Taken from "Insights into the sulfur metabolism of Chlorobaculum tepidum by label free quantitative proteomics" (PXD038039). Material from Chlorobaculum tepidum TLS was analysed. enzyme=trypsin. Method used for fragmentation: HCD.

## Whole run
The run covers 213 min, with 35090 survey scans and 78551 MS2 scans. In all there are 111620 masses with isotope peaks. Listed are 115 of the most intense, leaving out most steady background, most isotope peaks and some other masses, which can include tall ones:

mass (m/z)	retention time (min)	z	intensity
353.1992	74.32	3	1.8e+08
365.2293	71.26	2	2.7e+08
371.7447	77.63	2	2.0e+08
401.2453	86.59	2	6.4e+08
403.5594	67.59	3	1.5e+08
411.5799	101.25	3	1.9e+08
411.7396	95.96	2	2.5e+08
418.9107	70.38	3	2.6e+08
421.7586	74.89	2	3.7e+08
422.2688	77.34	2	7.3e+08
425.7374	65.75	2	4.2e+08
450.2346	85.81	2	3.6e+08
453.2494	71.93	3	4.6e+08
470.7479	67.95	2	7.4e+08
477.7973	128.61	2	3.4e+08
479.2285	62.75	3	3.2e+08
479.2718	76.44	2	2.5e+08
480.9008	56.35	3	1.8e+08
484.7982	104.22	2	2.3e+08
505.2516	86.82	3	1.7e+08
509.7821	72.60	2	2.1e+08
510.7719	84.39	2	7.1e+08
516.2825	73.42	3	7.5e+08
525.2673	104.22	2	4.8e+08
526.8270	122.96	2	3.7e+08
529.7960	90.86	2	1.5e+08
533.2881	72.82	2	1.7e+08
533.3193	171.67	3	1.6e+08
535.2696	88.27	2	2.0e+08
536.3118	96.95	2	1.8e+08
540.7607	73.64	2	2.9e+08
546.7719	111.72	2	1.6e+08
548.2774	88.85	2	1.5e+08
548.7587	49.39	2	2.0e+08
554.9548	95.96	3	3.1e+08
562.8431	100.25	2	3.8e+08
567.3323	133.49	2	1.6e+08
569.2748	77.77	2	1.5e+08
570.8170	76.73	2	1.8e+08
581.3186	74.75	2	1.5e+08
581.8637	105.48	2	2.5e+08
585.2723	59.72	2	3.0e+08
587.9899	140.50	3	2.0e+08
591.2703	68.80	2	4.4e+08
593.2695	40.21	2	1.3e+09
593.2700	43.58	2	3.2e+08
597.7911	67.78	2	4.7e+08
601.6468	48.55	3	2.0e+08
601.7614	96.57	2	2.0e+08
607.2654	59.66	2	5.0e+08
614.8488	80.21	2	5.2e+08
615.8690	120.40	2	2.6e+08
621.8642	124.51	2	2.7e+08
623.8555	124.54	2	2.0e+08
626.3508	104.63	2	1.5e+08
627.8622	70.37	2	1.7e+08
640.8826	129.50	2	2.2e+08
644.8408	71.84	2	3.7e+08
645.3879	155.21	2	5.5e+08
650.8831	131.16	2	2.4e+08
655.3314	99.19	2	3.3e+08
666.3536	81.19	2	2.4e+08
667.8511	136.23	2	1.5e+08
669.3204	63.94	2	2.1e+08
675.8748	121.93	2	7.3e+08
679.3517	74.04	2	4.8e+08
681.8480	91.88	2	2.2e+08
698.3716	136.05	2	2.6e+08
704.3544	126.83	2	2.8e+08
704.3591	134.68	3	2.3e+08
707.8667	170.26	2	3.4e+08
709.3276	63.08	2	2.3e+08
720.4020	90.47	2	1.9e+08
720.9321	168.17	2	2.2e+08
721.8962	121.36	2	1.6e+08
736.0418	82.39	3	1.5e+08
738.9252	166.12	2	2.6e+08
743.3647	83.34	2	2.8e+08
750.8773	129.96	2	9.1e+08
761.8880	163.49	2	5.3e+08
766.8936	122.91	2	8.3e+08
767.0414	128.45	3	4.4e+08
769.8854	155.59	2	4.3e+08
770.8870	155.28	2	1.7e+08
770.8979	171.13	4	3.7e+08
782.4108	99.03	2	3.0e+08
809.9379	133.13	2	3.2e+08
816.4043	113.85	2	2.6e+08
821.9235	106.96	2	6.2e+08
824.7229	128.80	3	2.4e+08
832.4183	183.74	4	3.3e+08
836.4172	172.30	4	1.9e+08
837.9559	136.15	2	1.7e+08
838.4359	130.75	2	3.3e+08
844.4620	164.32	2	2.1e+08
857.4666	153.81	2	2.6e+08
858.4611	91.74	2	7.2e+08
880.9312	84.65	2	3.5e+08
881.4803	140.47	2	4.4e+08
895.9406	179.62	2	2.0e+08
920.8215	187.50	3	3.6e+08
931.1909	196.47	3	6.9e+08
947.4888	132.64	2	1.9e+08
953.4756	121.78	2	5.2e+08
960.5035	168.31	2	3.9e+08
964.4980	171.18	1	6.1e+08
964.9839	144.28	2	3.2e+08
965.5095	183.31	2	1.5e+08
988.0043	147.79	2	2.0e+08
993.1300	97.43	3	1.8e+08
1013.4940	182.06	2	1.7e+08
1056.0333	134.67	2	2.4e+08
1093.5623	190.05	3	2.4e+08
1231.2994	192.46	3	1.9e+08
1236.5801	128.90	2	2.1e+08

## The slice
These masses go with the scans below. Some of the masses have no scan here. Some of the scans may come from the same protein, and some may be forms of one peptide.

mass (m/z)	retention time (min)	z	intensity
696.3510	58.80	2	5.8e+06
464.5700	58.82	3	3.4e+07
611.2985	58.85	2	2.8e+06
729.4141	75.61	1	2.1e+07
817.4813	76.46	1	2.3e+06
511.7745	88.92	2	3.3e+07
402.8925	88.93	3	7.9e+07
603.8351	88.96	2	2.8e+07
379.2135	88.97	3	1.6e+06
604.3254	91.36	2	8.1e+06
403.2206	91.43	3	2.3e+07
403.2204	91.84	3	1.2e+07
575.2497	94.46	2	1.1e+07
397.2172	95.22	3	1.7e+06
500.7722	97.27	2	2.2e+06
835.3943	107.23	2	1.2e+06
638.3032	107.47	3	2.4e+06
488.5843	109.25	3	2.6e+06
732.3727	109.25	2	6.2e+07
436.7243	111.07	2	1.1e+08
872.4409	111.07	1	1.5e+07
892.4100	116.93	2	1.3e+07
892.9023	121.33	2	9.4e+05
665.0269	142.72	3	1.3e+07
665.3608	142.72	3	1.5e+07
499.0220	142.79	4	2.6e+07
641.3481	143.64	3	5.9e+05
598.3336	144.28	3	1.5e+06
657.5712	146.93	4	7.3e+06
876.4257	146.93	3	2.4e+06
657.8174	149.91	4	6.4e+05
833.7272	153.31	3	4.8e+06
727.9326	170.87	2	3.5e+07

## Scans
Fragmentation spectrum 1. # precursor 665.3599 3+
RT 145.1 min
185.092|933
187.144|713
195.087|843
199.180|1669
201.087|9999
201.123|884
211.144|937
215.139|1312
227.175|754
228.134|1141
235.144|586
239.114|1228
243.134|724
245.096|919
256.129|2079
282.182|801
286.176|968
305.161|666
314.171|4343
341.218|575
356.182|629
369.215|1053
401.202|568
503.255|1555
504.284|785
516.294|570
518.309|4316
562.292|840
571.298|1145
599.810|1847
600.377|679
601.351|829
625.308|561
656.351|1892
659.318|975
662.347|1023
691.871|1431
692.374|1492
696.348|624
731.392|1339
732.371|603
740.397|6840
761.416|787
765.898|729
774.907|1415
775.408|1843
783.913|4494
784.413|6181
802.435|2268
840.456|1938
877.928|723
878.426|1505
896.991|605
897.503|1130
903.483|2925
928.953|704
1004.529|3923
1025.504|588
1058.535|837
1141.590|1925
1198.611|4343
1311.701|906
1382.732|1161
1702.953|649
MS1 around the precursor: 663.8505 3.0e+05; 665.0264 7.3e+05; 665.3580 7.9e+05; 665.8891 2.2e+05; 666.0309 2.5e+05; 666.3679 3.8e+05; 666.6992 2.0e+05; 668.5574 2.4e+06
Interpretation: AEIISPALGHTTHFPVFR selected as M+1, probability 0.99
From: L-cysteine S-thiosulfotransferase subunit SoxA (soxA, Q8KDM7)
Labelled peaks: [(201.09, "b2"), (740.40, "y13++"), (784.41, "y14++ M+1"), (783.91, "y14++"), (314.17, "b3"), (1198.61, "y10"), (518.31, "y4"), (1004.53, "y8"), (903.48, "y7"), (802.44, "y6"), (256.13, "internal SPA"), (840.46, "y15++"), (1141.59, "y9"), (656.35, "y11++"), (599.81, "y10++"), (775.41, "y14-H2O++ M+1"), (199.18, "internal II-CO"), (692.37, "y12++ M+1"), (691.87, "y12++"), (774.91, "y14-H2O++"), (731.39, "y13-H2O++"), (215.14, "internal EI-CO"), (239.11, "internal HT"), (1382.73, "y12"), (571.30, "y9++"), (369.22, "internal ISPA"), (286.18, "a3"), (185.09, "internal SP"), (1311.70, "y11"), (201.12, "internal IS"), (195.09, "internal GH"), (562.29, "y9-H2O++"), (282.18, "internal PAL"), (227.18, "internal II"), (243.13, "internal EI"), (305.16, "y2-NH3"), (896.99, "y16++")]

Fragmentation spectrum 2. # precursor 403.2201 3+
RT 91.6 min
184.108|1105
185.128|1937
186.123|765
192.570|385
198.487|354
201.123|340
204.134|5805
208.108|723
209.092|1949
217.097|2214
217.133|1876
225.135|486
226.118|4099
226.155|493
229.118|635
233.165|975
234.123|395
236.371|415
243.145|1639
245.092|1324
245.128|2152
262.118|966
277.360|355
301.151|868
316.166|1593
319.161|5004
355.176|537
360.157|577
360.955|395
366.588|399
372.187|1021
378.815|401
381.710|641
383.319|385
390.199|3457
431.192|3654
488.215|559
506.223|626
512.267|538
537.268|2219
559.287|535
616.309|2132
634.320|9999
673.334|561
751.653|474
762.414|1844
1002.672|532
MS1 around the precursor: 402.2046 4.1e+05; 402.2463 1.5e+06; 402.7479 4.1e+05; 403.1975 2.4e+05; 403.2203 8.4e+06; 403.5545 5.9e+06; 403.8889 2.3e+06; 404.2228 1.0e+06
Interpretation: ALFNKPFAN[+0.9840]GK, probability 0.99
From: L-cysteine S-thiosulfotransferase subunit SoxA (soxA, Q8KDM7)
Labelled peaks: [(634.32, "y6"), (204.13, "y2"), (319.16, "y3"), (431.19, "internal PFAN[+0.9840]"), (390.20, "y4"), (537.27, "y5"), (245.13, "internal PF"), (185.13, "b2"), (217.13, "internal PF-CO"), (762.41, "y7"), (243.15, "internal NK"), (316.17, "internal PFA"), (372.19, "y4-H2O"), (262.12, "internal FN"), (301.15, "y3-H2O"), (186.12, "y2-H2O"), (381.71, "y7++"), (488.22, "internal PFAN[+0.9840]G"), (512.27, "y9++"), (226.16, "internal KP"), (234.12, "internal FN-CO")]

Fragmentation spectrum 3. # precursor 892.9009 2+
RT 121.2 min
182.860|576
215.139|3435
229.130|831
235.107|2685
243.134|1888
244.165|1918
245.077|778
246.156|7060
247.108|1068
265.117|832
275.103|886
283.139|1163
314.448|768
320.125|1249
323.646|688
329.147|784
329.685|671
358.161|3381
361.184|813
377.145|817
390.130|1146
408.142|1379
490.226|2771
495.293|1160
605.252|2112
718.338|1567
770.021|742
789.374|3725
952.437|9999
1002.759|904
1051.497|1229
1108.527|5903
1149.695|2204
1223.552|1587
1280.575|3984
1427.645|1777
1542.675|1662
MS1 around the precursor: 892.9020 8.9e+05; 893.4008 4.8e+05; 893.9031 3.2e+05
Interpretation: LEDFGN[+0.9840]GVYALDEDAR, probability 0.99
From: L-cysteine S-thiosulfotransferase subunit SoxA (soxA, Q8KDM7)
Labelled peaks: [(952.44, "y8"), (246.16, "y2"), (1108.53, "y10"), (1280.58, "y12"), (789.37, "y7"), (215.14, "a2"), (358.16, "b3"), (490.23, "y4"), (235.11, "internal YA"), (605.25, "y5"), (243.13, "b2"), (1427.65, "y13"), (1542.68, "y14"), (1223.55, "y11"), (718.34, "y6"), (320.13, "internal DFG"), (1051.50, "y9"), (229.13, "y2-NH3"), (377.15, "internal FGN[+0.9840]G"), (361.18, "y3"), (329.15, "internal GN[+0.9840]GV"), (245.08, "internal ED")]

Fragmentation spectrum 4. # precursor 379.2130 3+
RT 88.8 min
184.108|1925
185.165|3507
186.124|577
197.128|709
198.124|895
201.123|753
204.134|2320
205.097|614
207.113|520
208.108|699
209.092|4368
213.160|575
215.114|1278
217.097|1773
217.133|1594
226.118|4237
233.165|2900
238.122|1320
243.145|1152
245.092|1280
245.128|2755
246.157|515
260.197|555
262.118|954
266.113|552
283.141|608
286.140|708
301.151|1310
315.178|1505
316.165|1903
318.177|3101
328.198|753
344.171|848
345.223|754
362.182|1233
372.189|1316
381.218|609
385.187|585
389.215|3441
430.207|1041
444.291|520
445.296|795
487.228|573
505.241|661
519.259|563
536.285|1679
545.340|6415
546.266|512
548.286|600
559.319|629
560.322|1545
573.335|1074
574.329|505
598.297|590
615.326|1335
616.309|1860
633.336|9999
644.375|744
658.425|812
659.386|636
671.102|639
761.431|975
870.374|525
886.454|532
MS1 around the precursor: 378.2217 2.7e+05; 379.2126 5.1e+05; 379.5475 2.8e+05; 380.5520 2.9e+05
Interpretation: LFNKPFANGK, probability 0.99
From: L-cysteine S-thiosulfotransferase subunit SoxA (soxA, Q8KDM7)
Labelled peaks: [(633.34, "y6"), (389.22, "y4"), (318.18, "y3"), (233.17, "a2"), (204.13, "y2"), (316.17, "internal PFA"), (616.31, "y6-NH3"), (536.29, "y5"), (372.19, "y4-NH3"), (301.15, "y3-NH3"), (430.21, "internal PFAN"), (761.43, "y7"), (381.22, "y7++"), (186.12, "y2-H2O"), (487.23, "internal PFANG"), (519.26, "y5-NH3")]

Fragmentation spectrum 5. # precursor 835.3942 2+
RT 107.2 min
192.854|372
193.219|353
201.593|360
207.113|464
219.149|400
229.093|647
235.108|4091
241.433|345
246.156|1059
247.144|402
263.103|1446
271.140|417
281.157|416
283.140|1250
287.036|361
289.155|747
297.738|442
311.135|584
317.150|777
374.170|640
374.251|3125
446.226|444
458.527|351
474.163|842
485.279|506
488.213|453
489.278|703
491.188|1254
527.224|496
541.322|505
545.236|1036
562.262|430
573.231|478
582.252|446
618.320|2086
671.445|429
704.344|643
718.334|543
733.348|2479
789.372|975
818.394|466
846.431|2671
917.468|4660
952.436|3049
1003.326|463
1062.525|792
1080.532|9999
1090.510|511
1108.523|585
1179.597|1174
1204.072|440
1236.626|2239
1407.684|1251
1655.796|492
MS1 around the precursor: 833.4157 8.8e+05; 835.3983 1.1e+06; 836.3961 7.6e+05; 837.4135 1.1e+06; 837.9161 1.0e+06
Interpretation: DFGNGVYALDEDARK, probability 0.99
From: L-cysteine S-thiosulfotransferase subunit SoxA (soxA, Q8KDM7)
Labelled peaks: [(1080.53, "y9"), (917.47, "y8"), (235.11, "a2"), (374.25, "y3"), (846.43, "y7"), (733.35, "y6"), (1236.63, "y11"), (618.32, "y5"), (263.10, "b2"), (491.19, "b5"), (1407.68, "y13"), (1179.60, "y10"), (474.16, "b5-NH3"), (1062.53, "y9-H2O"), (489.28, "y4"), (229.09, "internal GNG"), (704.34, "y13++"), (573.23, "b6-NH3"), (271.14, "internal NGV")]

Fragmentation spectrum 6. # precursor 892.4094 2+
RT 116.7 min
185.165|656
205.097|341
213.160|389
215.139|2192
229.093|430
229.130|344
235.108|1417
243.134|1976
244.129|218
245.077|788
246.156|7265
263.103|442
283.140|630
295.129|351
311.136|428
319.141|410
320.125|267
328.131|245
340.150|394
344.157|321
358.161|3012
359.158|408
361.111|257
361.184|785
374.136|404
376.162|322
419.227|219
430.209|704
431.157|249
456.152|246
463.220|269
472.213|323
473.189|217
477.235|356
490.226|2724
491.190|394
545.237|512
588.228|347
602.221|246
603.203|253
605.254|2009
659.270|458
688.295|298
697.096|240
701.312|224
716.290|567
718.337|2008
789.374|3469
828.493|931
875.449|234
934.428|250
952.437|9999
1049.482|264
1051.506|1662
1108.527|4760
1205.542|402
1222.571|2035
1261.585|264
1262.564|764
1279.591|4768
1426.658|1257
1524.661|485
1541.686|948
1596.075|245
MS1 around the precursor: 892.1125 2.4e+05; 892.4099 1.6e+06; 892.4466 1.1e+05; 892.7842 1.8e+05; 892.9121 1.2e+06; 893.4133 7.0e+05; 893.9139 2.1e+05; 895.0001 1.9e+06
Relative to scan 3, the neutral mass is about 0.98 Da lighter. Recurring here: that scan's y3, y4, y5, y6, y7, y8, y9 and y10. Shifted by that mass: scan 3's y11 to 1222.57, y12 to 1279.59, y13 to 1426.66, y14 to 1541.69.
Interpretation: LEDFGNGVYALDEDAR, probability 0.99
From: L-cysteine S-thiosulfotransferase subunit SoxA (soxA, Q8KDM7)
Labelled peaks: [(952.44, "y8"), (246.16, "y2"), (1279.59, "y12"), (1108.53, "y10"), (789.37, "y7"), (358.16, "b3"), (490.23, "y4"), (215.14, "a2"), (1222.57, "y11"), (605.25, "y5"), (718.34, "y6"), (243.13, "b2"), (1051.51, "y9"), (235.11, "internal YA"), (1426.66, "y13"), (1541.69, "y14"), (245.08, "internal ED"), (361.18, "y3"), (1262.56, "y12-NH3"), (716.29, "b7-NH3"), (1524.66, "y14-NH3"), (659.27, "b6-NH3"), (263.10, "internal DF"), (229.09, "internal GNG"), (319.14, "internal FGN"), (1205.54, "y11-NH3"), (340.15, "b3-H2O"), (588.23, "y5-NH3"), (229.13, "y2-NH3"), (205.10, "internal FG"), (472.21, "y4-H2O"), (376.16, "internal FGNG"), (344.16, "y3-NH3"), (463.22, "internal YALD"), (320.13, "internal DFG"), (1261.59, "y12-H2O"), (934.43, "y8-H2O"), (701.31, "y6-NH3"), (473.19, "internal LDED")]

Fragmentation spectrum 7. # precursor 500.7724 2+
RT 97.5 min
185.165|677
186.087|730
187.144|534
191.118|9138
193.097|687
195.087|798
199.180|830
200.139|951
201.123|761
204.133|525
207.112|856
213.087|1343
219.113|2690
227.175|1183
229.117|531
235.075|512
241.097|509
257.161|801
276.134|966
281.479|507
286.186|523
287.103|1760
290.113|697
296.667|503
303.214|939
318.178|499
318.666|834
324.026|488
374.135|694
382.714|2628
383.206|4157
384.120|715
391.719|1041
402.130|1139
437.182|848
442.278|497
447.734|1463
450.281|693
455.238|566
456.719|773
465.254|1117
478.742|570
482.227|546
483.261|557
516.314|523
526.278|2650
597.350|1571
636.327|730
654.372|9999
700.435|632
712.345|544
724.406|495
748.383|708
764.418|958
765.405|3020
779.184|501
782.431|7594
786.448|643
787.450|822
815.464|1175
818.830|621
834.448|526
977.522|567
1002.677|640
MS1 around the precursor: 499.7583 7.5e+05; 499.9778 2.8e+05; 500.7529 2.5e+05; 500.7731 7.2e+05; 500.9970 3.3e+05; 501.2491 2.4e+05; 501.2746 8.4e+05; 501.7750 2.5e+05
Interpretation: AFQGFFRK, probability 0.99
From: L-cysteine S-thiosulfotransferase subunit SoxA (soxA, Q8KDM7)
Labelled peaks: [(654.37, "y5"), (191.12, "a2"), (782.43, "y6"), (383.21, "y6-NH3++"), (765.41, "y6-NH3"), (219.11, "b2"), (597.35, "y4"), (465.25, "y7++"), (391.72, "y6++"), (276.13, "internal FQ"), (303.21, "y2"), (186.09, "internal QG"), (450.28, "y3"), (286.19, "y2-NH3")]

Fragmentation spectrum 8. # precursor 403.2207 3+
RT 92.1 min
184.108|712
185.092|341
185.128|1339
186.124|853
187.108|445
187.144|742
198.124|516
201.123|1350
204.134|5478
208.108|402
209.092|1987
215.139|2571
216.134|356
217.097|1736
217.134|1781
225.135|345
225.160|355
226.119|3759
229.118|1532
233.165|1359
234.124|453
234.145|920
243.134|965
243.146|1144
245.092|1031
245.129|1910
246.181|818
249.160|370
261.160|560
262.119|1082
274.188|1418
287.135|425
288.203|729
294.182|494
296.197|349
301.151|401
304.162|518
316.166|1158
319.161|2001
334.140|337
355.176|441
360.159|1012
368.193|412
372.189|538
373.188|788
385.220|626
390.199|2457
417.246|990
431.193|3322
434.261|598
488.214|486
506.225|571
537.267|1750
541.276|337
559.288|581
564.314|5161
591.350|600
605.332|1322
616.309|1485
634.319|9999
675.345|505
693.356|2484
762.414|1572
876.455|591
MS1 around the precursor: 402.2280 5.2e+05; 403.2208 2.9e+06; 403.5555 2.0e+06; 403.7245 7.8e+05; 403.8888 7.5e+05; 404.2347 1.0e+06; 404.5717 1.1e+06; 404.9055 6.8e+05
The same precursor as scan 2. Shared peaks include scan 2's b2, y2, y3, y4, y5, y6 and y7.
Interpretation: ALFNKPFAN[+0.9840]GK, probability 0.99
From: L-cysteine S-thiosulfotransferase subunit SoxA (soxA, Q8KDM7)
Labelled peaks: [(634.32, "y6"), (204.13, "y2"), (431.19, "internal PFAN[+0.9840]"), (390.20, "y4"), (319.16, "y3"), (537.27, "y5"), (762.41, "y7"), (185.13, "b2"), (316.17, "internal PFA"), (186.12, "y2-H2O"), (876.46, "y8"), (372.19, "y4-H2O"), (488.21, "internal PFAN[+0.9840]G"), (187.11, "y2-NH3"), (301.15, "y3-H2O"), (334.14, "internal FAN[+0.9840]")]

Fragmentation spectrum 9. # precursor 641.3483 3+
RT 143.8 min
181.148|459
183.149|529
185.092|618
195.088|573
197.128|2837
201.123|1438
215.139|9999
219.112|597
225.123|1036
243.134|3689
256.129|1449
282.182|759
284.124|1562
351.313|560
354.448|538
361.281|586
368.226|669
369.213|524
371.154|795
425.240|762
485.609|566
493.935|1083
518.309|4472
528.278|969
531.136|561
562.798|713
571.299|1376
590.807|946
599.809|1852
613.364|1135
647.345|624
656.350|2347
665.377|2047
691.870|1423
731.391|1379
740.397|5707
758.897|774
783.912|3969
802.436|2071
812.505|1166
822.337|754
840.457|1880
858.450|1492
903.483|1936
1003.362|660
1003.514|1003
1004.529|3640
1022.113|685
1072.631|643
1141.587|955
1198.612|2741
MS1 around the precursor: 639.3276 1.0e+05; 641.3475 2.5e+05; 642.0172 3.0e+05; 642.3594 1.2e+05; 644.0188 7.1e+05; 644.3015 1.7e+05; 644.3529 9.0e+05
Interpretation: EIISPALGHTTHFPVFR, probability 0.99
From: L-cysteine S-thiosulfotransferase subunit SoxA (soxA, Q8KDM7)
Labelled peaks: [(215.14, "a2"), (740.40, "y13++"), (518.31, "y4"), (783.91, "y14++"), (243.13, "b2"), (1004.53, "y8"), (197.13, "internal PV"), (1198.61, "y10"), (656.35, "y11++"), (802.44, "y6"), (665.38, "y5"), (903.48, "y7"), (840.46, "y15++"), (599.81, "y10++"), (256.13, "internal SPA"), (201.12, "internal IS"), (691.87, "y12++"), (731.39, "y13-H2O++"), (571.30, "y9++"), (225.12, "b2-H2O"), (1141.59, "y9"), (590.81, "y10-H2O++"), (425.24, "b4-H2O"), (282.18, "internal PAL"), (647.35, "y11-H2O++"), (185.09, "internal SP"), (195.09, "internal GH"), (369.21, "internal ISPA")]

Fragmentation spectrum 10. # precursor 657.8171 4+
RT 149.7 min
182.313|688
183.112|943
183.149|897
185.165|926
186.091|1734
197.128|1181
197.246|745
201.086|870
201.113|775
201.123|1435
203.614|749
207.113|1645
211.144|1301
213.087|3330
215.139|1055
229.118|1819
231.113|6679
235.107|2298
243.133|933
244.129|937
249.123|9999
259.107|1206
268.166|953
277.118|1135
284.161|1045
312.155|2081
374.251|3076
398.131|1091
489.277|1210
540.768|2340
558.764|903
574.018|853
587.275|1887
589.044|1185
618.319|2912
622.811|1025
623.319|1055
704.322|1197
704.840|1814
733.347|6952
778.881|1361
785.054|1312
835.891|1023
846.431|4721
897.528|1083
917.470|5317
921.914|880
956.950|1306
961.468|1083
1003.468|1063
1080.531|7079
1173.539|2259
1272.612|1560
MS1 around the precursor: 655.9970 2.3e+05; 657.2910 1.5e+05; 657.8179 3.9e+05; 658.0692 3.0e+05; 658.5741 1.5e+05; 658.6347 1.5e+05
Relative to scan 5, this peptide measures about 958.47 Da heavier. Shared peaks include that scan's y3, y4, y5, y6, y7, y8 and y9.
Interpretation: EFPDVKLEDFGN[+0.9840]GVYALDEDARK, probability 0.90
From: L-cysteine S-thiosulfotransferase subunit SoxA (soxA, Q8KDM7)
Labelled peaks: [(249.12, "a2"), (1080.53, "y9"), (733.35, "y6"), (917.47, "y8"), (846.43, "y7"), (213.09, "internal PD"), (374.25, "y3"), (618.32, "y5"), (540.77, "y9++"), (235.11, "internal YA"), (312.16, "internal PDV"), (229.12, "internal LD"), (704.84, "y13++"), (207.11, "internal YA-CO"), (201.12, "internal LD-CO"), (956.95, "y17++"), (489.28, "y4"), (259.11, "b2-H2O"), (277.12, "b2"), (215.14, "internal LE-CO"), (835.89, "y15++"), (243.13, "internal LE")]

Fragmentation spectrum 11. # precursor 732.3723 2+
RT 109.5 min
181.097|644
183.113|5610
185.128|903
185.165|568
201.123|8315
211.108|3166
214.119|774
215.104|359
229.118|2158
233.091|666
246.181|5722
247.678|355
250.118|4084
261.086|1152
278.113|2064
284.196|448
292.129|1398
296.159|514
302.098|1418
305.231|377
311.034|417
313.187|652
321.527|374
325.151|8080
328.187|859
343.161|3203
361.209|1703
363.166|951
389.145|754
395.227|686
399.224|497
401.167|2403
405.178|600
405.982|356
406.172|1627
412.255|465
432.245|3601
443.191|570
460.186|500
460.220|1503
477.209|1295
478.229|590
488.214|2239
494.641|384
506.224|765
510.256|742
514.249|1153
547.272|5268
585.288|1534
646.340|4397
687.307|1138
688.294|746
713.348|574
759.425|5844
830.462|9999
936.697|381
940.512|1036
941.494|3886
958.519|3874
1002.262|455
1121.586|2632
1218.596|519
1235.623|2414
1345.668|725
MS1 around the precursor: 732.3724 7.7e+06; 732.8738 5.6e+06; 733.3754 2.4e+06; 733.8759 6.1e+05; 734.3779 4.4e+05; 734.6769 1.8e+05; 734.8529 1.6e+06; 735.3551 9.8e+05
Interpretation: EVNYQALVDADVK, probability 0.99
From: L-cysteine S-thiosulfotransferase subunit SoxA (soxA, Q8KDM7)
Labelled peaks: [(830.46, "y8"), (201.12, "a2"), (325.15, "b3-H2O"), (759.43, "y7"), (246.18, "y2"), (547.27, "y5"), (646.34, "y6"), (250.12, "internal NY-CO"), (941.49, "y9-NH3"), (958.52, "y9"), (432.25, "y4"), (343.16, "b3"), (211.11, "b2-H2O"), (1121.59, "y10"), (1235.62, "y11"), (401.17, "internal VDAD"), (488.21, "b4-H2O"), (229.12, "b2"), (278.11, "internal NY"), (361.21, "y3"), (406.17, "internal NYQ"), (302.10, "internal DAD"), (292.13, "internal YQ"), (477.21, "internal NYQA"), (687.31, "b6-H2O"), (940.51, "y9-H2O"), (363.17, "internal YQA"), (185.13, "internal AL"), (328.19, "internal LVD"), (214.12, "internal VN"), (506.22, "b4"), (688.29, "b6-NH3"), (313.19, "internal QAL"), (478.23, "a4"), (1218.60, "y11-NH3"), (399.22, "internal ALVD"), (412.26, "internal QALV"), (284.20, "internal ALV"), (215.10, "internal VD")]

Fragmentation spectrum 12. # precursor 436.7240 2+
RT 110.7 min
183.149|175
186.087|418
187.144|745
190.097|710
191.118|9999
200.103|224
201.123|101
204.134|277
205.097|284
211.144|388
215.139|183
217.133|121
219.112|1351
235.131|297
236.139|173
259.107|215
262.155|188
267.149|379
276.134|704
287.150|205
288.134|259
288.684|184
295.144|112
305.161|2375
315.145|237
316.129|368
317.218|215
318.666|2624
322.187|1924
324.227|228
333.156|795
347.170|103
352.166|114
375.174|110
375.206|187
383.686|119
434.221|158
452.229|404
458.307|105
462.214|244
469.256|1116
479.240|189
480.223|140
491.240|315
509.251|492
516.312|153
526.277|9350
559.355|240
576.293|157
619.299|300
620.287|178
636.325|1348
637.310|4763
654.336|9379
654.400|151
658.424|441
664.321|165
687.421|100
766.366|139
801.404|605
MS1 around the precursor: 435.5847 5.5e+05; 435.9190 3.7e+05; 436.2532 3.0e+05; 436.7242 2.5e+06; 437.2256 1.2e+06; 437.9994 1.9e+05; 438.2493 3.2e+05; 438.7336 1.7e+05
Compared with scan 7, this peptide measures about 128.10 Da lighter. Shared peaks include scan 7's b2. Moved by the same mass: that scan's y3 to 322.19 (y2 here), y4 to 469.26 (y3 here), y5 to 526.28 (y4 here), y6 to 654.34 (y5 here).
Interpretation: AFQGFFR, probability 0.99
From: L-cysteine S-thiosulfotransferase subunit SoxA (soxA, Q8KDM7)
Labelled peaks: [(191.12, "a2"), (654.34, "y5"), (526.28, "y4"), (637.31, "y5-NH3"), (305.16, "y2-NH3"), (322.19, "y2"), (219.11, "b2"), (469.26, "y3"), (333.16, "internal FQG"), (276.13, "internal FQ"), (801.40, "y6"), (509.25, "y4-NH3"), (186.09, "internal QG"), (452.23, "y3-NH3"), (267.15, "internal FF-CO"), (205.10, "internal GF"), (480.22, "internal FQGF"), (352.17, "internal GFF"), (295.14, "internal FF"), (347.17, "b3")]

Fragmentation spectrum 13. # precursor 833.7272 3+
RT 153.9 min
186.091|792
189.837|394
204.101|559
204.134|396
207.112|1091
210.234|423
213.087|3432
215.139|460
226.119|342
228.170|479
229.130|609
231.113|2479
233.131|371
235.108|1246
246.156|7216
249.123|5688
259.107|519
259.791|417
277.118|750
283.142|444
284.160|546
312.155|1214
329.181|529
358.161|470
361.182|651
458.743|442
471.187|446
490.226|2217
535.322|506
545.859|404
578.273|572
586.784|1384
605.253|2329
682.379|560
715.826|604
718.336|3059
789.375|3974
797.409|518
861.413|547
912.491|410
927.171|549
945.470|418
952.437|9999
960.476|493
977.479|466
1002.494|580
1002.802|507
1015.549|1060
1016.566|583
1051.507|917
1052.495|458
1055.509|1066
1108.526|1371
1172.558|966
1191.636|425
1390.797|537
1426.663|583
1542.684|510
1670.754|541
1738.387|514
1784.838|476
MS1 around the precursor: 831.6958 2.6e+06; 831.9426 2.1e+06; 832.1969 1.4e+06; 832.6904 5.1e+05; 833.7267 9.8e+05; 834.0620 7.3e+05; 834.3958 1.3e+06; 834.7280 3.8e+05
Compared with scan 6, this peptide measures about 715.36 Da heavier. Recurring here: scan 6's y4, y5, y6, y7, y8, y9, y10 and y13.
Interpretation: EFPDVKLEDFGNGVYALDEDAR, probability 0.99
From: L-cysteine S-thiosulfotransferase subunit SoxA (soxA, Q8KDM7)
Labelled peaks: [(952.44, "y8"), (246.16, "y2"), (249.12, "a2"), (789.38, "y7"), (213.09, "internal PD"), (718.34, "y6"), (605.25, "y5"), (490.23, "y4"), (1108.53, "y10"), (235.11, "internal YA"), (312.16, "internal PDV"), (207.11, "internal YA-CO"), (1055.51, "b9-H2O"), (1051.51, "y9"), (277.12, "b2"), (361.18, "y3"), (229.13, "y2-NH3"), (1426.66, "y13"), (682.38, "internal PDVKLE"), (259.11, "b2-H2O"), (228.17, "internal VK"), (358.16, "internal LED"), (471.19, "b4-H2O")]

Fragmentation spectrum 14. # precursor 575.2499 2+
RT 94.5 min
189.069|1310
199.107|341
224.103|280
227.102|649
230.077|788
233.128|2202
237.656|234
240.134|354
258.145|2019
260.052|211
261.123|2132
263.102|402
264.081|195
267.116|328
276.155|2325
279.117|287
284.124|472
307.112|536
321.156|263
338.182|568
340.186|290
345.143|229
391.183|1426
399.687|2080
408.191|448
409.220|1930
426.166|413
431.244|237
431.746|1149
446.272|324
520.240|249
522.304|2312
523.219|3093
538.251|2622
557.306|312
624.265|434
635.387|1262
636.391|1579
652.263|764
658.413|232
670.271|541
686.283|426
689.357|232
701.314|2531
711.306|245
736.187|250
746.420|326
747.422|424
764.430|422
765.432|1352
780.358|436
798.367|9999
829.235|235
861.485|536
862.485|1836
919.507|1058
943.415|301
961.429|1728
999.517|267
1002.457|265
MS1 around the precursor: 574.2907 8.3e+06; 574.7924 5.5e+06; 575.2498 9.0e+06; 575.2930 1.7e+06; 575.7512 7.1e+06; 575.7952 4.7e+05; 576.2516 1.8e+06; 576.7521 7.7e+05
Interpretation: GMYPYFDEK, probability 0.99
From: L-cysteine S-thiosulfotransferase subunit SoxA (soxA, Q8KDM7)
Labelled peaks: [(798.37, "y6"), (523.22, "internal PYFD"), (538.25, "y4"), (701.31, "y5"), (276.16, "y2"), (233.13, "internal YP-CO"), (261.12, "internal YP"), (399.69, "y6++"), (258.15, "y2-H2O"), (961.43, "y7"), (391.18, "y3"), (189.07, "b2"), (652.26, "internal PYFDE"), (408.19, "internal PYF"), (780.36, "y6-H2O"), (426.17, "internal YFD"), (263.10, "internal FD"), (943.42, "y7-H2O"), (520.24, "y4-H2O")]
Further peaks fit a co-eluting peptide: GGDGPELLAYR [z=2] - b3 230.08, y2 338.18, y3 409.22, y4 522.30, y5 635.39, y6 764.43, y7 861.49

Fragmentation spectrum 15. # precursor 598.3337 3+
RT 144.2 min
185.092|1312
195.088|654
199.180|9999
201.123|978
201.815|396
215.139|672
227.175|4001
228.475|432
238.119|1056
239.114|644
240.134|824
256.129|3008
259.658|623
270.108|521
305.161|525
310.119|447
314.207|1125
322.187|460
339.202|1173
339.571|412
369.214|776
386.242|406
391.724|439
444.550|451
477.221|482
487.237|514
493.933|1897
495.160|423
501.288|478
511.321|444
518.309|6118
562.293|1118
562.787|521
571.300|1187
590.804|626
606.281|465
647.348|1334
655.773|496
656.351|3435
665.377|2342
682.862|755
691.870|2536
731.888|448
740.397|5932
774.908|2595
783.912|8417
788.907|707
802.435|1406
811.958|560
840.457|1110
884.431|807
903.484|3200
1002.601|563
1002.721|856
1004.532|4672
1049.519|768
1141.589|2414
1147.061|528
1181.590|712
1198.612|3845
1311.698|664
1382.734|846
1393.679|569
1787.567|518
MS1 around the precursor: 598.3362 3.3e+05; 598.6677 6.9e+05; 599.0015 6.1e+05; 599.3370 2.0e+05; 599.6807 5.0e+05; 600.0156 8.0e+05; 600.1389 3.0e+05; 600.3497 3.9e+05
Against scan 9, this peptide measures about 129.04 Da lighter. Shared peaks include that scan's y9, y9++, y10, y11++, y12++, y13++, y14++ and y15++.
Interpretation: IISPALGHTTHFPVFR, probability 0.99
From: L-cysteine S-thiosulfotransferase subunit SoxA (soxA, Q8KDM7)
Labelled peaks: [(199.18, "a2"), (783.91, "y14++"), (518.31, "y4"), (740.40, "y13++"), (1004.53, "y8"), (227.18, "b2"), (1198.61, "y10"), (656.35, "y11++"), (903.48, "y7"), (256.13, "internal SPA"), (774.91, "y14-H2O++"), (691.87, "y12++"), (1141.59, "y9"), (665.38, "y5"), (493.93, "y13+++"), (802.44, "y6"), (647.35, "y11-H2O++"), (185.09, "internal SP"), (571.30, "y9++"), (339.20, "internal PALG"), (314.21, "b3"), (562.29, "y9-H2O++"), (840.46, "y15++"), (238.12, "internal SPA-H2O"), (201.12, "internal IS"), (1382.73, "y12"), (369.21, "internal ISPA"), (682.86, "y12-H2O++"), (1181.59, "y10-NH3"), (1311.70, "y11"), (195.09, "internal GH"), (239.11, "internal HT"), (590.80, "y10-H2O++"), (259.66, "y4++"), (305.16, "y2-NH3"), (562.79, "y9-NH3++"), (477.22, "internal HTTH"), (322.19, "y2"), (731.89, "y13-NH3++")]

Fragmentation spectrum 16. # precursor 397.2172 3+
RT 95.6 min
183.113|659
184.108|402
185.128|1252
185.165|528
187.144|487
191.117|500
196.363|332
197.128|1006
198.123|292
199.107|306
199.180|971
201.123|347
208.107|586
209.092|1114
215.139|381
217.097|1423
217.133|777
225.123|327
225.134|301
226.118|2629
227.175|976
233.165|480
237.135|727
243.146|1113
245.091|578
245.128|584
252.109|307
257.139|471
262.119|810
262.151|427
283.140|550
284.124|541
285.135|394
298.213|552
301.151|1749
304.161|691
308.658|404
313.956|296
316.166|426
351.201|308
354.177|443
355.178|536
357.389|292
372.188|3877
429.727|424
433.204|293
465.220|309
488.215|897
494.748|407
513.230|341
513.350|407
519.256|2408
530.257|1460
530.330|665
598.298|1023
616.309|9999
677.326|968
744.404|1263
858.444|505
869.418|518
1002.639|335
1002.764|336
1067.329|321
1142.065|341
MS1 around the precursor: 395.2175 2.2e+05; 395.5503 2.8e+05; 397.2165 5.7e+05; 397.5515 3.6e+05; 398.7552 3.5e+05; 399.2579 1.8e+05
Relative to scan 2, the neutral mass is about 18.01 Da lighter. The peaks in common include scan 2's b2. Moved by the same mass: that scan's y3 to 301.15, y4 to 372.19, y5 to 519.26, y6 to 616.31, y7 to 744.40.
Interpretation: ALFNKPFAN[-17.0265]GK, probability 0.75
From: L-cysteine S-thiosulfotransferase subunit SoxA (soxA, Q8KDM7), if the peptide is right
Labelled peaks: [(616.31, "y6"), (372.19, "y4"), (519.26, "y5"), (301.15, "y3"), (744.40, "y7"), (185.13, "b2"), (243.15, "internal NK"), (262.12, "internal FN"), (217.13, "internal PF-CO"), (245.13, "internal PF"), (283.14, "y3-H2O"), (284.12, "y3-NH3"), (858.44, "y8"), (354.18, "y4-H2O"), (316.17, "internal PFA"), (429.73, "y8++"), (494.75, "y9-NH3++"), (308.66, "y6++")]

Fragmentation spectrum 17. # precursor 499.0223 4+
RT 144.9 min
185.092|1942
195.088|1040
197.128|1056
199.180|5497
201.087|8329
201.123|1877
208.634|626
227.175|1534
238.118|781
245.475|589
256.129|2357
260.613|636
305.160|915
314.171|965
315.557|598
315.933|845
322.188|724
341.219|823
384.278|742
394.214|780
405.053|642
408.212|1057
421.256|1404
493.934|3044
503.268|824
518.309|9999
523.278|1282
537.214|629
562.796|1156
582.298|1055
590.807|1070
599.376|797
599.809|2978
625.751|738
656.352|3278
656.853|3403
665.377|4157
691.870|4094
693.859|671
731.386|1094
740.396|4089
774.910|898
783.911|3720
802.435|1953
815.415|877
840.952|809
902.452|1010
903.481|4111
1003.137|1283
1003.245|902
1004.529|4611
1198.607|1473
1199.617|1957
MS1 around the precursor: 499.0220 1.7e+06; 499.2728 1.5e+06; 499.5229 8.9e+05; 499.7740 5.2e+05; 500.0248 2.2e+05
Compared with scan 9, this peptide measures about 71.04 Da heavier. Recurring here: that scan's y7, y8, y10, y10++, y11++, y12++, y13++ and y14++. Shifted by that mass: that scan's b2 to 314.17 (b3 here).
Interpretation: AEIISPALGHTTHFPVFR, probability 0.99
From: L-cysteine S-thiosulfotransferase subunit SoxA (soxA, Q8KDM7)
Labelled peaks: [(518.31, "y4"), (201.09, "b2"), (199.18, "internal II-CO"), (1004.53, "y8"), (665.38, "y5"), (903.48, "y7"), (691.87, "y12++"), (740.40, "y13++"), (783.91, "y14++"), (656.85, "y11++ M+1"), (656.35, "y11++"), (493.93, "y13+++"), (599.81, "y10++"), (256.13, "internal SPA"), (1199.62, "y10 M+1"), (802.44, "y6"), (185.09, "internal SP"), (201.12, "internal IS"), (227.18, "internal II"), (1198.61, "y10"), (421.26, "y3"), (731.39, "y13-H2O++"), (590.81, "y10-H2O++"), (197.13, "internal PV"), (195.09, "internal GH"), (314.17, "b3"), (305.16, "y2-NH3"), (774.91, "y14-H2O++"), (238.12, "internal SPA-H2O"), (322.19, "y2")]

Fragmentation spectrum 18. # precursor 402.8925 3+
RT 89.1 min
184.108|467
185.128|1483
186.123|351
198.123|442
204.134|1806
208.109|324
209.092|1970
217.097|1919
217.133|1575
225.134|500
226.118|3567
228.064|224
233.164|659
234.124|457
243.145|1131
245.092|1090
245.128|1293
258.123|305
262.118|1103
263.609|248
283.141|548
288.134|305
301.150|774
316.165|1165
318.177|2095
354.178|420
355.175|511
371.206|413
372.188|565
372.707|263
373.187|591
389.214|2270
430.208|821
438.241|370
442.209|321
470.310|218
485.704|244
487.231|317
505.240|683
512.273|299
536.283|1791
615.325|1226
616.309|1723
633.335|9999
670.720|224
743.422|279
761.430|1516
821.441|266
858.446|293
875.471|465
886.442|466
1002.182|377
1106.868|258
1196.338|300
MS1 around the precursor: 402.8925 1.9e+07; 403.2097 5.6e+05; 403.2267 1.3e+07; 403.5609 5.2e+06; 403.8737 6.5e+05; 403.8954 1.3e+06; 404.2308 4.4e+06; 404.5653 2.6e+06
Against scan 2, this peptide measures about 0.98 Da lighter. The peaks in common include scan 2's b2 and y2. Moved by the same mass: scan 2's y3 to 318.18, y4 to 389.21, y5 to 536.28, y6 to 633.34, y7 to 761.43.
Interpretation: ALFNKPFANGK, probability 0.99
From: L-cysteine S-thiosulfotransferase subunit SoxA (soxA, Q8KDM7)
Labelled peaks: [(633.34, "y6"), (389.21, "y4"), (318.18, "y3"), (204.13, "y2"), (536.28, "y5"), (616.31, "y6-NH3"), (217.13, "internal PF-CO"), (761.43, "y7"), (185.13, "b2"), (245.13, "internal PF"), (316.17, "internal PFA"), (243.15, "internal NK"), (262.12, "internal FN"), (430.21, "internal PFAN"), (301.15, "y3-NH3"), (372.19, "y4-NH3"), (875.47, "y8"), (234.12, "internal FN-CO"), (371.21, "y4-H2O"), (438.24, "y8++"), (186.12, "y2-H2O"), (487.23, "internal PFANG"), (858.45, "y8-NH3"), (372.71, "y7-NH3++")]

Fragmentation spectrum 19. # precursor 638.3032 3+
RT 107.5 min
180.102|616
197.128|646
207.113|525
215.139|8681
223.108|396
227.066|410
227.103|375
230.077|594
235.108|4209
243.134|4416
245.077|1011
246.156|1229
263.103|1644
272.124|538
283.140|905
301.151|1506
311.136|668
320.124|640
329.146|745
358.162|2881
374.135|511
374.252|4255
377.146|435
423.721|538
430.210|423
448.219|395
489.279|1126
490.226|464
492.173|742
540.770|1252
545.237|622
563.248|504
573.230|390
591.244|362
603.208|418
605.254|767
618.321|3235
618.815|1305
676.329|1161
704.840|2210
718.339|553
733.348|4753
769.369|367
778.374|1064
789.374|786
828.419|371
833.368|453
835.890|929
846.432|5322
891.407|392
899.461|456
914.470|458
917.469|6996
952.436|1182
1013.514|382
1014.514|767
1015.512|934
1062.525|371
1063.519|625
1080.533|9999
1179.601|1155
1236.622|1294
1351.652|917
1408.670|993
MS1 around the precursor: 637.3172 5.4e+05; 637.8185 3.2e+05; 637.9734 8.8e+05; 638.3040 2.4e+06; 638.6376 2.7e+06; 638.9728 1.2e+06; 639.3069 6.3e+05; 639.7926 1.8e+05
Compared with scan 3, this peptide measures about 128.10 Da heavier. Shared peaks include scan 3's b2 and b3. Shifted by that mass: scan 3's y2 to 374.25 (y3 here), y3 to 489.28 (y4 here), y4 to 618.32 (y5 here), y5 to 733.35 (y6 here), y6 to 846.43 (y7 here).
Interpretation: LEDFGN[+0.9840]GVYALDEDARK, probability 0.99
From: L-cysteine S-thiosulfotransferase subunit SoxA (soxA, Q8KDM7)
Labelled peaks: [(1080.53, "y9"), (215.14, "a2"), (917.47, "y8"), (846.43, "y7"), (733.35, "y6"), (243.13, "b2"), (374.25, "y3"), (235.11, "internal YA"), (618.32, "y5"), (358.16, "b3"), (704.84, "y13++"), (263.10, "internal DF"), (301.15, "y5-NH3++"), (618.82, "y11++"), (1236.62, "y11"), (540.77, "y9++"), (676.33, "y12++"), (1179.60, "y10"), (489.28, "y4"), (778.37, "y14++"), (245.08, "internal ED"), (1408.67, "y13"), (835.89, "y15++"), (1351.65, "y12"), (329.15, "internal GN[+0.9840]GV"), (320.12, "internal DFG"), (230.08, "internal GN[+0.9840]G"), (272.12, "internal N[+0.9840]GV"), (423.72, "y7++"), (207.11, "internal YA-CO"), (899.46, "y8-H2O"), (833.37, "b8"), (377.15, "internal FGN[+0.9840]G"), (227.07, "internal ED-H2O"), (891.41, "y16-H2O++"), (1062.53, "y9-H2O"), (828.42, "y7-H2O"), (769.37, "y14-H2O++")]

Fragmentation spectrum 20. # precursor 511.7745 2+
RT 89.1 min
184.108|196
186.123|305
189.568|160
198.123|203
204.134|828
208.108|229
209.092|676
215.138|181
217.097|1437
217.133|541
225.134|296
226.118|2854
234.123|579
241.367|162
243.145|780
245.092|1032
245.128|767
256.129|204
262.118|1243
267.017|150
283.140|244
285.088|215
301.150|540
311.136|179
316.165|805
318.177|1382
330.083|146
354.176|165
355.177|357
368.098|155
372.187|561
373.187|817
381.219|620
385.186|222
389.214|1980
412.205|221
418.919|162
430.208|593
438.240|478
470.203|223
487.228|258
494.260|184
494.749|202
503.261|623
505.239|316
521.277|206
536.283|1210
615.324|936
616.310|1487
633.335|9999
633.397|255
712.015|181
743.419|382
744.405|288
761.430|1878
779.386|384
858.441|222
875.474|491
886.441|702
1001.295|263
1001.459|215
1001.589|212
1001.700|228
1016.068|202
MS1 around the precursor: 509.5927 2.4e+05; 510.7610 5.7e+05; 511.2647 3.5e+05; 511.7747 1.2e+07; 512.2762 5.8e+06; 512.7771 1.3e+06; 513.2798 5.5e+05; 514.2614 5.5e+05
Against scan 4, this peptide measures about 113.08 Da lighter. Recurring here: that scan's y2, y3, y4, y5, y6, y7 and y7++.
Interpretation: FNKPFANGK, probability 0.99
From: L-cysteine S-thiosulfotransferase subunit SoxA (soxA, Q8KDM7)
Labelled peaks: [(633.34, "y6"), (389.21, "y4"), (761.43, "y7"), (616.31, "y6-NH3"), (318.18, "y3"), (262.12, "b2"), (536.28, "y5"), (245.09, "b2-NH3"), (204.13, "y2"), (373.19, "b3-NH3"), (316.17, "internal PFA"), (243.15, "internal NK"), (245.13, "internal PF"), (503.26, "precursor-NH3++"), (381.22, "y7++"), (430.21, "b8-NH3++"), (234.12, "a2"), (372.19, "y4-NH3"), (217.13, "internal PF-CO"), (301.15, "y3-NH3"), (875.47, "y8"), (438.24, "y8++"), (186.12, "y2-H2O"), (744.41, "y7-NH3"), (487.23, "internal PFANG")]

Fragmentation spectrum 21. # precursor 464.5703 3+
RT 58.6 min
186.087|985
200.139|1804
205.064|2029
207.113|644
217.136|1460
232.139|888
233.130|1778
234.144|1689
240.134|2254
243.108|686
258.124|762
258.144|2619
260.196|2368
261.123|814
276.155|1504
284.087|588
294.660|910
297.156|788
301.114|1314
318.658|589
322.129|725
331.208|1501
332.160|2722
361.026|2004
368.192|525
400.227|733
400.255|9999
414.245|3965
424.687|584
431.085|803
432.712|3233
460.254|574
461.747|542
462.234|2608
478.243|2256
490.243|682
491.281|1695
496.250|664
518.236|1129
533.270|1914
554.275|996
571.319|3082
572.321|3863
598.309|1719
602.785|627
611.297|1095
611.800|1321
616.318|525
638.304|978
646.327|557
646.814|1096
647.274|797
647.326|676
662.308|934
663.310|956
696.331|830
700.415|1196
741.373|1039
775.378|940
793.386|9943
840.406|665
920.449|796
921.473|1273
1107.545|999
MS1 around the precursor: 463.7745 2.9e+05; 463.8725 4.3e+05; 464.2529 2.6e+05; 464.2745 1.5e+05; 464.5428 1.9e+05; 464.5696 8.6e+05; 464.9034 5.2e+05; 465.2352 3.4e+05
Interpretation: VANGEKPYAWEK, probability 0.99
From: L-cysteine S-thiosulfotransferase subunit SoxA (soxA, Q8KDM7)
Labelled peaks: [(793.39, "y6"), (332.16, "internal PYA"), (258.14, "y2-H2O"), (462.23, "y3"), (533.27, "y4"), (276.16, "y2"), (611.80, "y10++ M+1"), (301.11, "internal NGE"), (921.47, "y7"), (518.24, "internal PYAW"), (646.81, "y11++"), (611.30, "y10++"), (1107.55, "y9"), (554.28, "y9++"), (638.30, "y11-NH3++"), (775.38, "y6-H2O"), (696.33, "y5"), (243.11, "internal ANG"), (602.79, "y10-NH3++"), (460.25, "internal KPYA")]

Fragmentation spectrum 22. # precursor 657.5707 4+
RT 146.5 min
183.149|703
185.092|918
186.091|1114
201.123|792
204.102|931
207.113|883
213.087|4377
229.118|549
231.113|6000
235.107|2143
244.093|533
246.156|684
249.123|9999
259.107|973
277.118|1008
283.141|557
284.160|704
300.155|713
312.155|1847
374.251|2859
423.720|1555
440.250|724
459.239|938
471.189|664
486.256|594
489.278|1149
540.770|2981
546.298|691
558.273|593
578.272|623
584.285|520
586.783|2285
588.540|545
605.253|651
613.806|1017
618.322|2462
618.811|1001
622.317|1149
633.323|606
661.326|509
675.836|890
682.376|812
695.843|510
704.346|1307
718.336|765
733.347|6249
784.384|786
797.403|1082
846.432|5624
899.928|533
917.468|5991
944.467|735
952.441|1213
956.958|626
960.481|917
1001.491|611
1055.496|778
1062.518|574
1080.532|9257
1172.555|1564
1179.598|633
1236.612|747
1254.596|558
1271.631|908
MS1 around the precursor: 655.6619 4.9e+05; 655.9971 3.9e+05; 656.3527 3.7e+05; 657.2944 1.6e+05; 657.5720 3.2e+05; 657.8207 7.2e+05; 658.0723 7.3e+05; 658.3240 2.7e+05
Compared with scan 10, the neutral mass is about 0.99 Da lighter. The peaks in common include scan 10's y3, y4, y5, y6, y7, y8, y9 and y9++. Shifted by that mass, divided by the ion's charge: scan 10's y13++ to 704.35.
Interpretation: EFPDVKLEDFGNGVYALDEDARK, probability 0.99
From: L-cysteine S-thiosulfotransferase subunit SoxA (soxA, Q8KDM7)
Labelled peaks: [(249.12, "a2"), (1080.53, "y9"), (733.35, "y6"), (917.47, "y8"), (846.43, "y7"), (213.09, "internal PD"), (540.77, "y9++"), (374.25, "y3"), (618.32, "y5"), (235.11, "internal YA"), (312.16, "internal PDV"), (423.72, "y7++"), (704.35, "y13++"), (489.28, "y4"), (277.12, "b2"), (618.81, "y11++"), (259.11, "b2-H2O"), (459.24, "y8++"), (185.09, "internal PD-CO"), (675.84, "y12++"), (207.11, "internal YA-CO"), (682.38, "internal PDVKLE"), (201.12, "internal LD-CO"), (784.38, "y21+++"), (1055.50, "b9-H2O"), (1236.61, "y11"), (440.25, "internal PDVK"), (300.16, "internal ALD"), (471.19, "b4-H2O"), (1179.60, "y10"), (486.26, "internal KLED"), (1062.52, "y9-H2O"), (229.12, "internal LD"), (588.54, "y21++++")]

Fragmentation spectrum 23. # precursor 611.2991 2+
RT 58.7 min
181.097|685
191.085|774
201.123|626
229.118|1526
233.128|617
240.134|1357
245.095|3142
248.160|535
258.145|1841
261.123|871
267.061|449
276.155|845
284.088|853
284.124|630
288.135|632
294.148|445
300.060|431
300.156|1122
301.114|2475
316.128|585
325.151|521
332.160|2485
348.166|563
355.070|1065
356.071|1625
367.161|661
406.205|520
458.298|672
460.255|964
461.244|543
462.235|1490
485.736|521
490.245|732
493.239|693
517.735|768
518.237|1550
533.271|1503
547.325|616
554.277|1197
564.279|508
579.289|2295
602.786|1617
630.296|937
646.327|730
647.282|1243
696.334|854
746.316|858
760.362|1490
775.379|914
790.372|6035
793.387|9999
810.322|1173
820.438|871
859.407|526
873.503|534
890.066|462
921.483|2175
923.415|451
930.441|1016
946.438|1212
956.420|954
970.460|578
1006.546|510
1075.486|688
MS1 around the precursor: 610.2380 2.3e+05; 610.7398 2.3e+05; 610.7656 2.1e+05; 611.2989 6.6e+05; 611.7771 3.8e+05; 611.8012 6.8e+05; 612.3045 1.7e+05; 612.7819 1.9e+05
Against scan 21, the neutral mass is about 170.11 Da lighter. The peaks in common include that scan's y2, y3, y4, y5, y6, y7 and y9++.
Interpretation: NGEKPYAWEK, probability 0.99
From: L-cysteine S-thiosulfotransferase subunit SoxA (soxA, Q8KDM7)
Labelled peaks: [(793.39, "y6"), (332.16, "internal PYA"), (301.11, "b3"), (921.48, "y7"), (258.15, "y2-H2O"), (602.79, "precursor-NH3++"), (518.24, "internal PYAW"), (533.27, "y4"), (462.24, "y3"), (760.36, "b7"), (647.28, "internal PYAWE"), (946.44, "b8"), (554.28, "y9++"), (460.26, "internal KPYA"), (775.38, "y6-H2O"), (696.33, "y5"), (284.09, "b3-NH3"), (276.16, "y2"), (1075.49, "b9"), (461.24, "y7++")]

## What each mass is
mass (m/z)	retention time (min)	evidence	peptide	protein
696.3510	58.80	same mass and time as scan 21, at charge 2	VANGEKPYAWEK	soxA
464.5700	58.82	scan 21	VANGEKPYAWEK	soxA
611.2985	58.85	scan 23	NGEKPYAWEK	soxA
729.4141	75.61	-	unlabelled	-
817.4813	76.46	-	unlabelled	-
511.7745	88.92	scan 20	FNKPFANGK	soxA
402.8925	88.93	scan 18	ALFNKPFANGK	soxA
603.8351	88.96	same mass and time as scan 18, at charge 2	ALFNKPFANGK	soxA
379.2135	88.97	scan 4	LFNKPFANGK	soxA
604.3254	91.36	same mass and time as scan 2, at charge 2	ALFNKPFAN[+0.9840]GK	soxA
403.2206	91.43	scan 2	ALFNKPFAN[+0.9840]GK	soxA
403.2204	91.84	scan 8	ALFNKPFAN[+0.9840]GK	soxA
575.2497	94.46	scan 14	GMYPYFDEK	soxA
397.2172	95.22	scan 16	ALFNKPFAN[-17.0265]GK (uncertain)	soxA, if the peptide is right
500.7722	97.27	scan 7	AFQGFFRK	soxA
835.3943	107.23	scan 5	DFGNGVYALDEDARK	soxA
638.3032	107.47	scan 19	LEDFGN[+0.9840]GVYALDEDARK	soxA
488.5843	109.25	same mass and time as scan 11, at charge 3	EVNYQALVDADVK	soxA
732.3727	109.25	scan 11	EVNYQALVDADVK	soxA
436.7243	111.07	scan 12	AFQGFFR	soxA
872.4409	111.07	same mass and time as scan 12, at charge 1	AFQGFFR	soxA
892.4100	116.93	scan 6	LEDFGNGVYALDEDAR	soxA
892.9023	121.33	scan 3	LEDFGN[+0.9840]GVYALDEDAR	soxA
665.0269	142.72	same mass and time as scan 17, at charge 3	AEIISPALGHTTHFPVFR	soxA
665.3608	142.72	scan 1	AEIISPALGHTTHFPVFR selected as M+1	soxA
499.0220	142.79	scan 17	AEIISPALGHTTHFPVFR	soxA
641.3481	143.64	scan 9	EIISPALGHTTHFPVFR	soxA
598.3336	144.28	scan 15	IISPALGHTTHFPVFR	soxA
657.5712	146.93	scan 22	EFPDVKLEDFGNGVYALDEDARK	soxA
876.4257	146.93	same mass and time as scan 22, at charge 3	EFPDVKLEDFGNGVYALDEDARK	soxA
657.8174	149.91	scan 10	EFPDVKLEDFGN[+0.9840]GVYALDEDARK	soxA
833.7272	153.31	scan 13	EFPDVKLEDFGNGVYALDEDAR	soxA
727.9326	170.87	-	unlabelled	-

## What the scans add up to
- Scans 1, 2, 3, 4, 5, 6, 7, 8, 9, 10, 11, 12, 13, 14, 15, 17, 18, 19, 20, 21, 22 and 23: 17 peptides of L-cysteine S-thiosulfotransferase subunit SoxA (soxA, Q8KDM7). These scans cover residues 28-71, 91-101, 115-123, 139-150 and 214-231 of its 286 residues. Scan 16 may belong here too.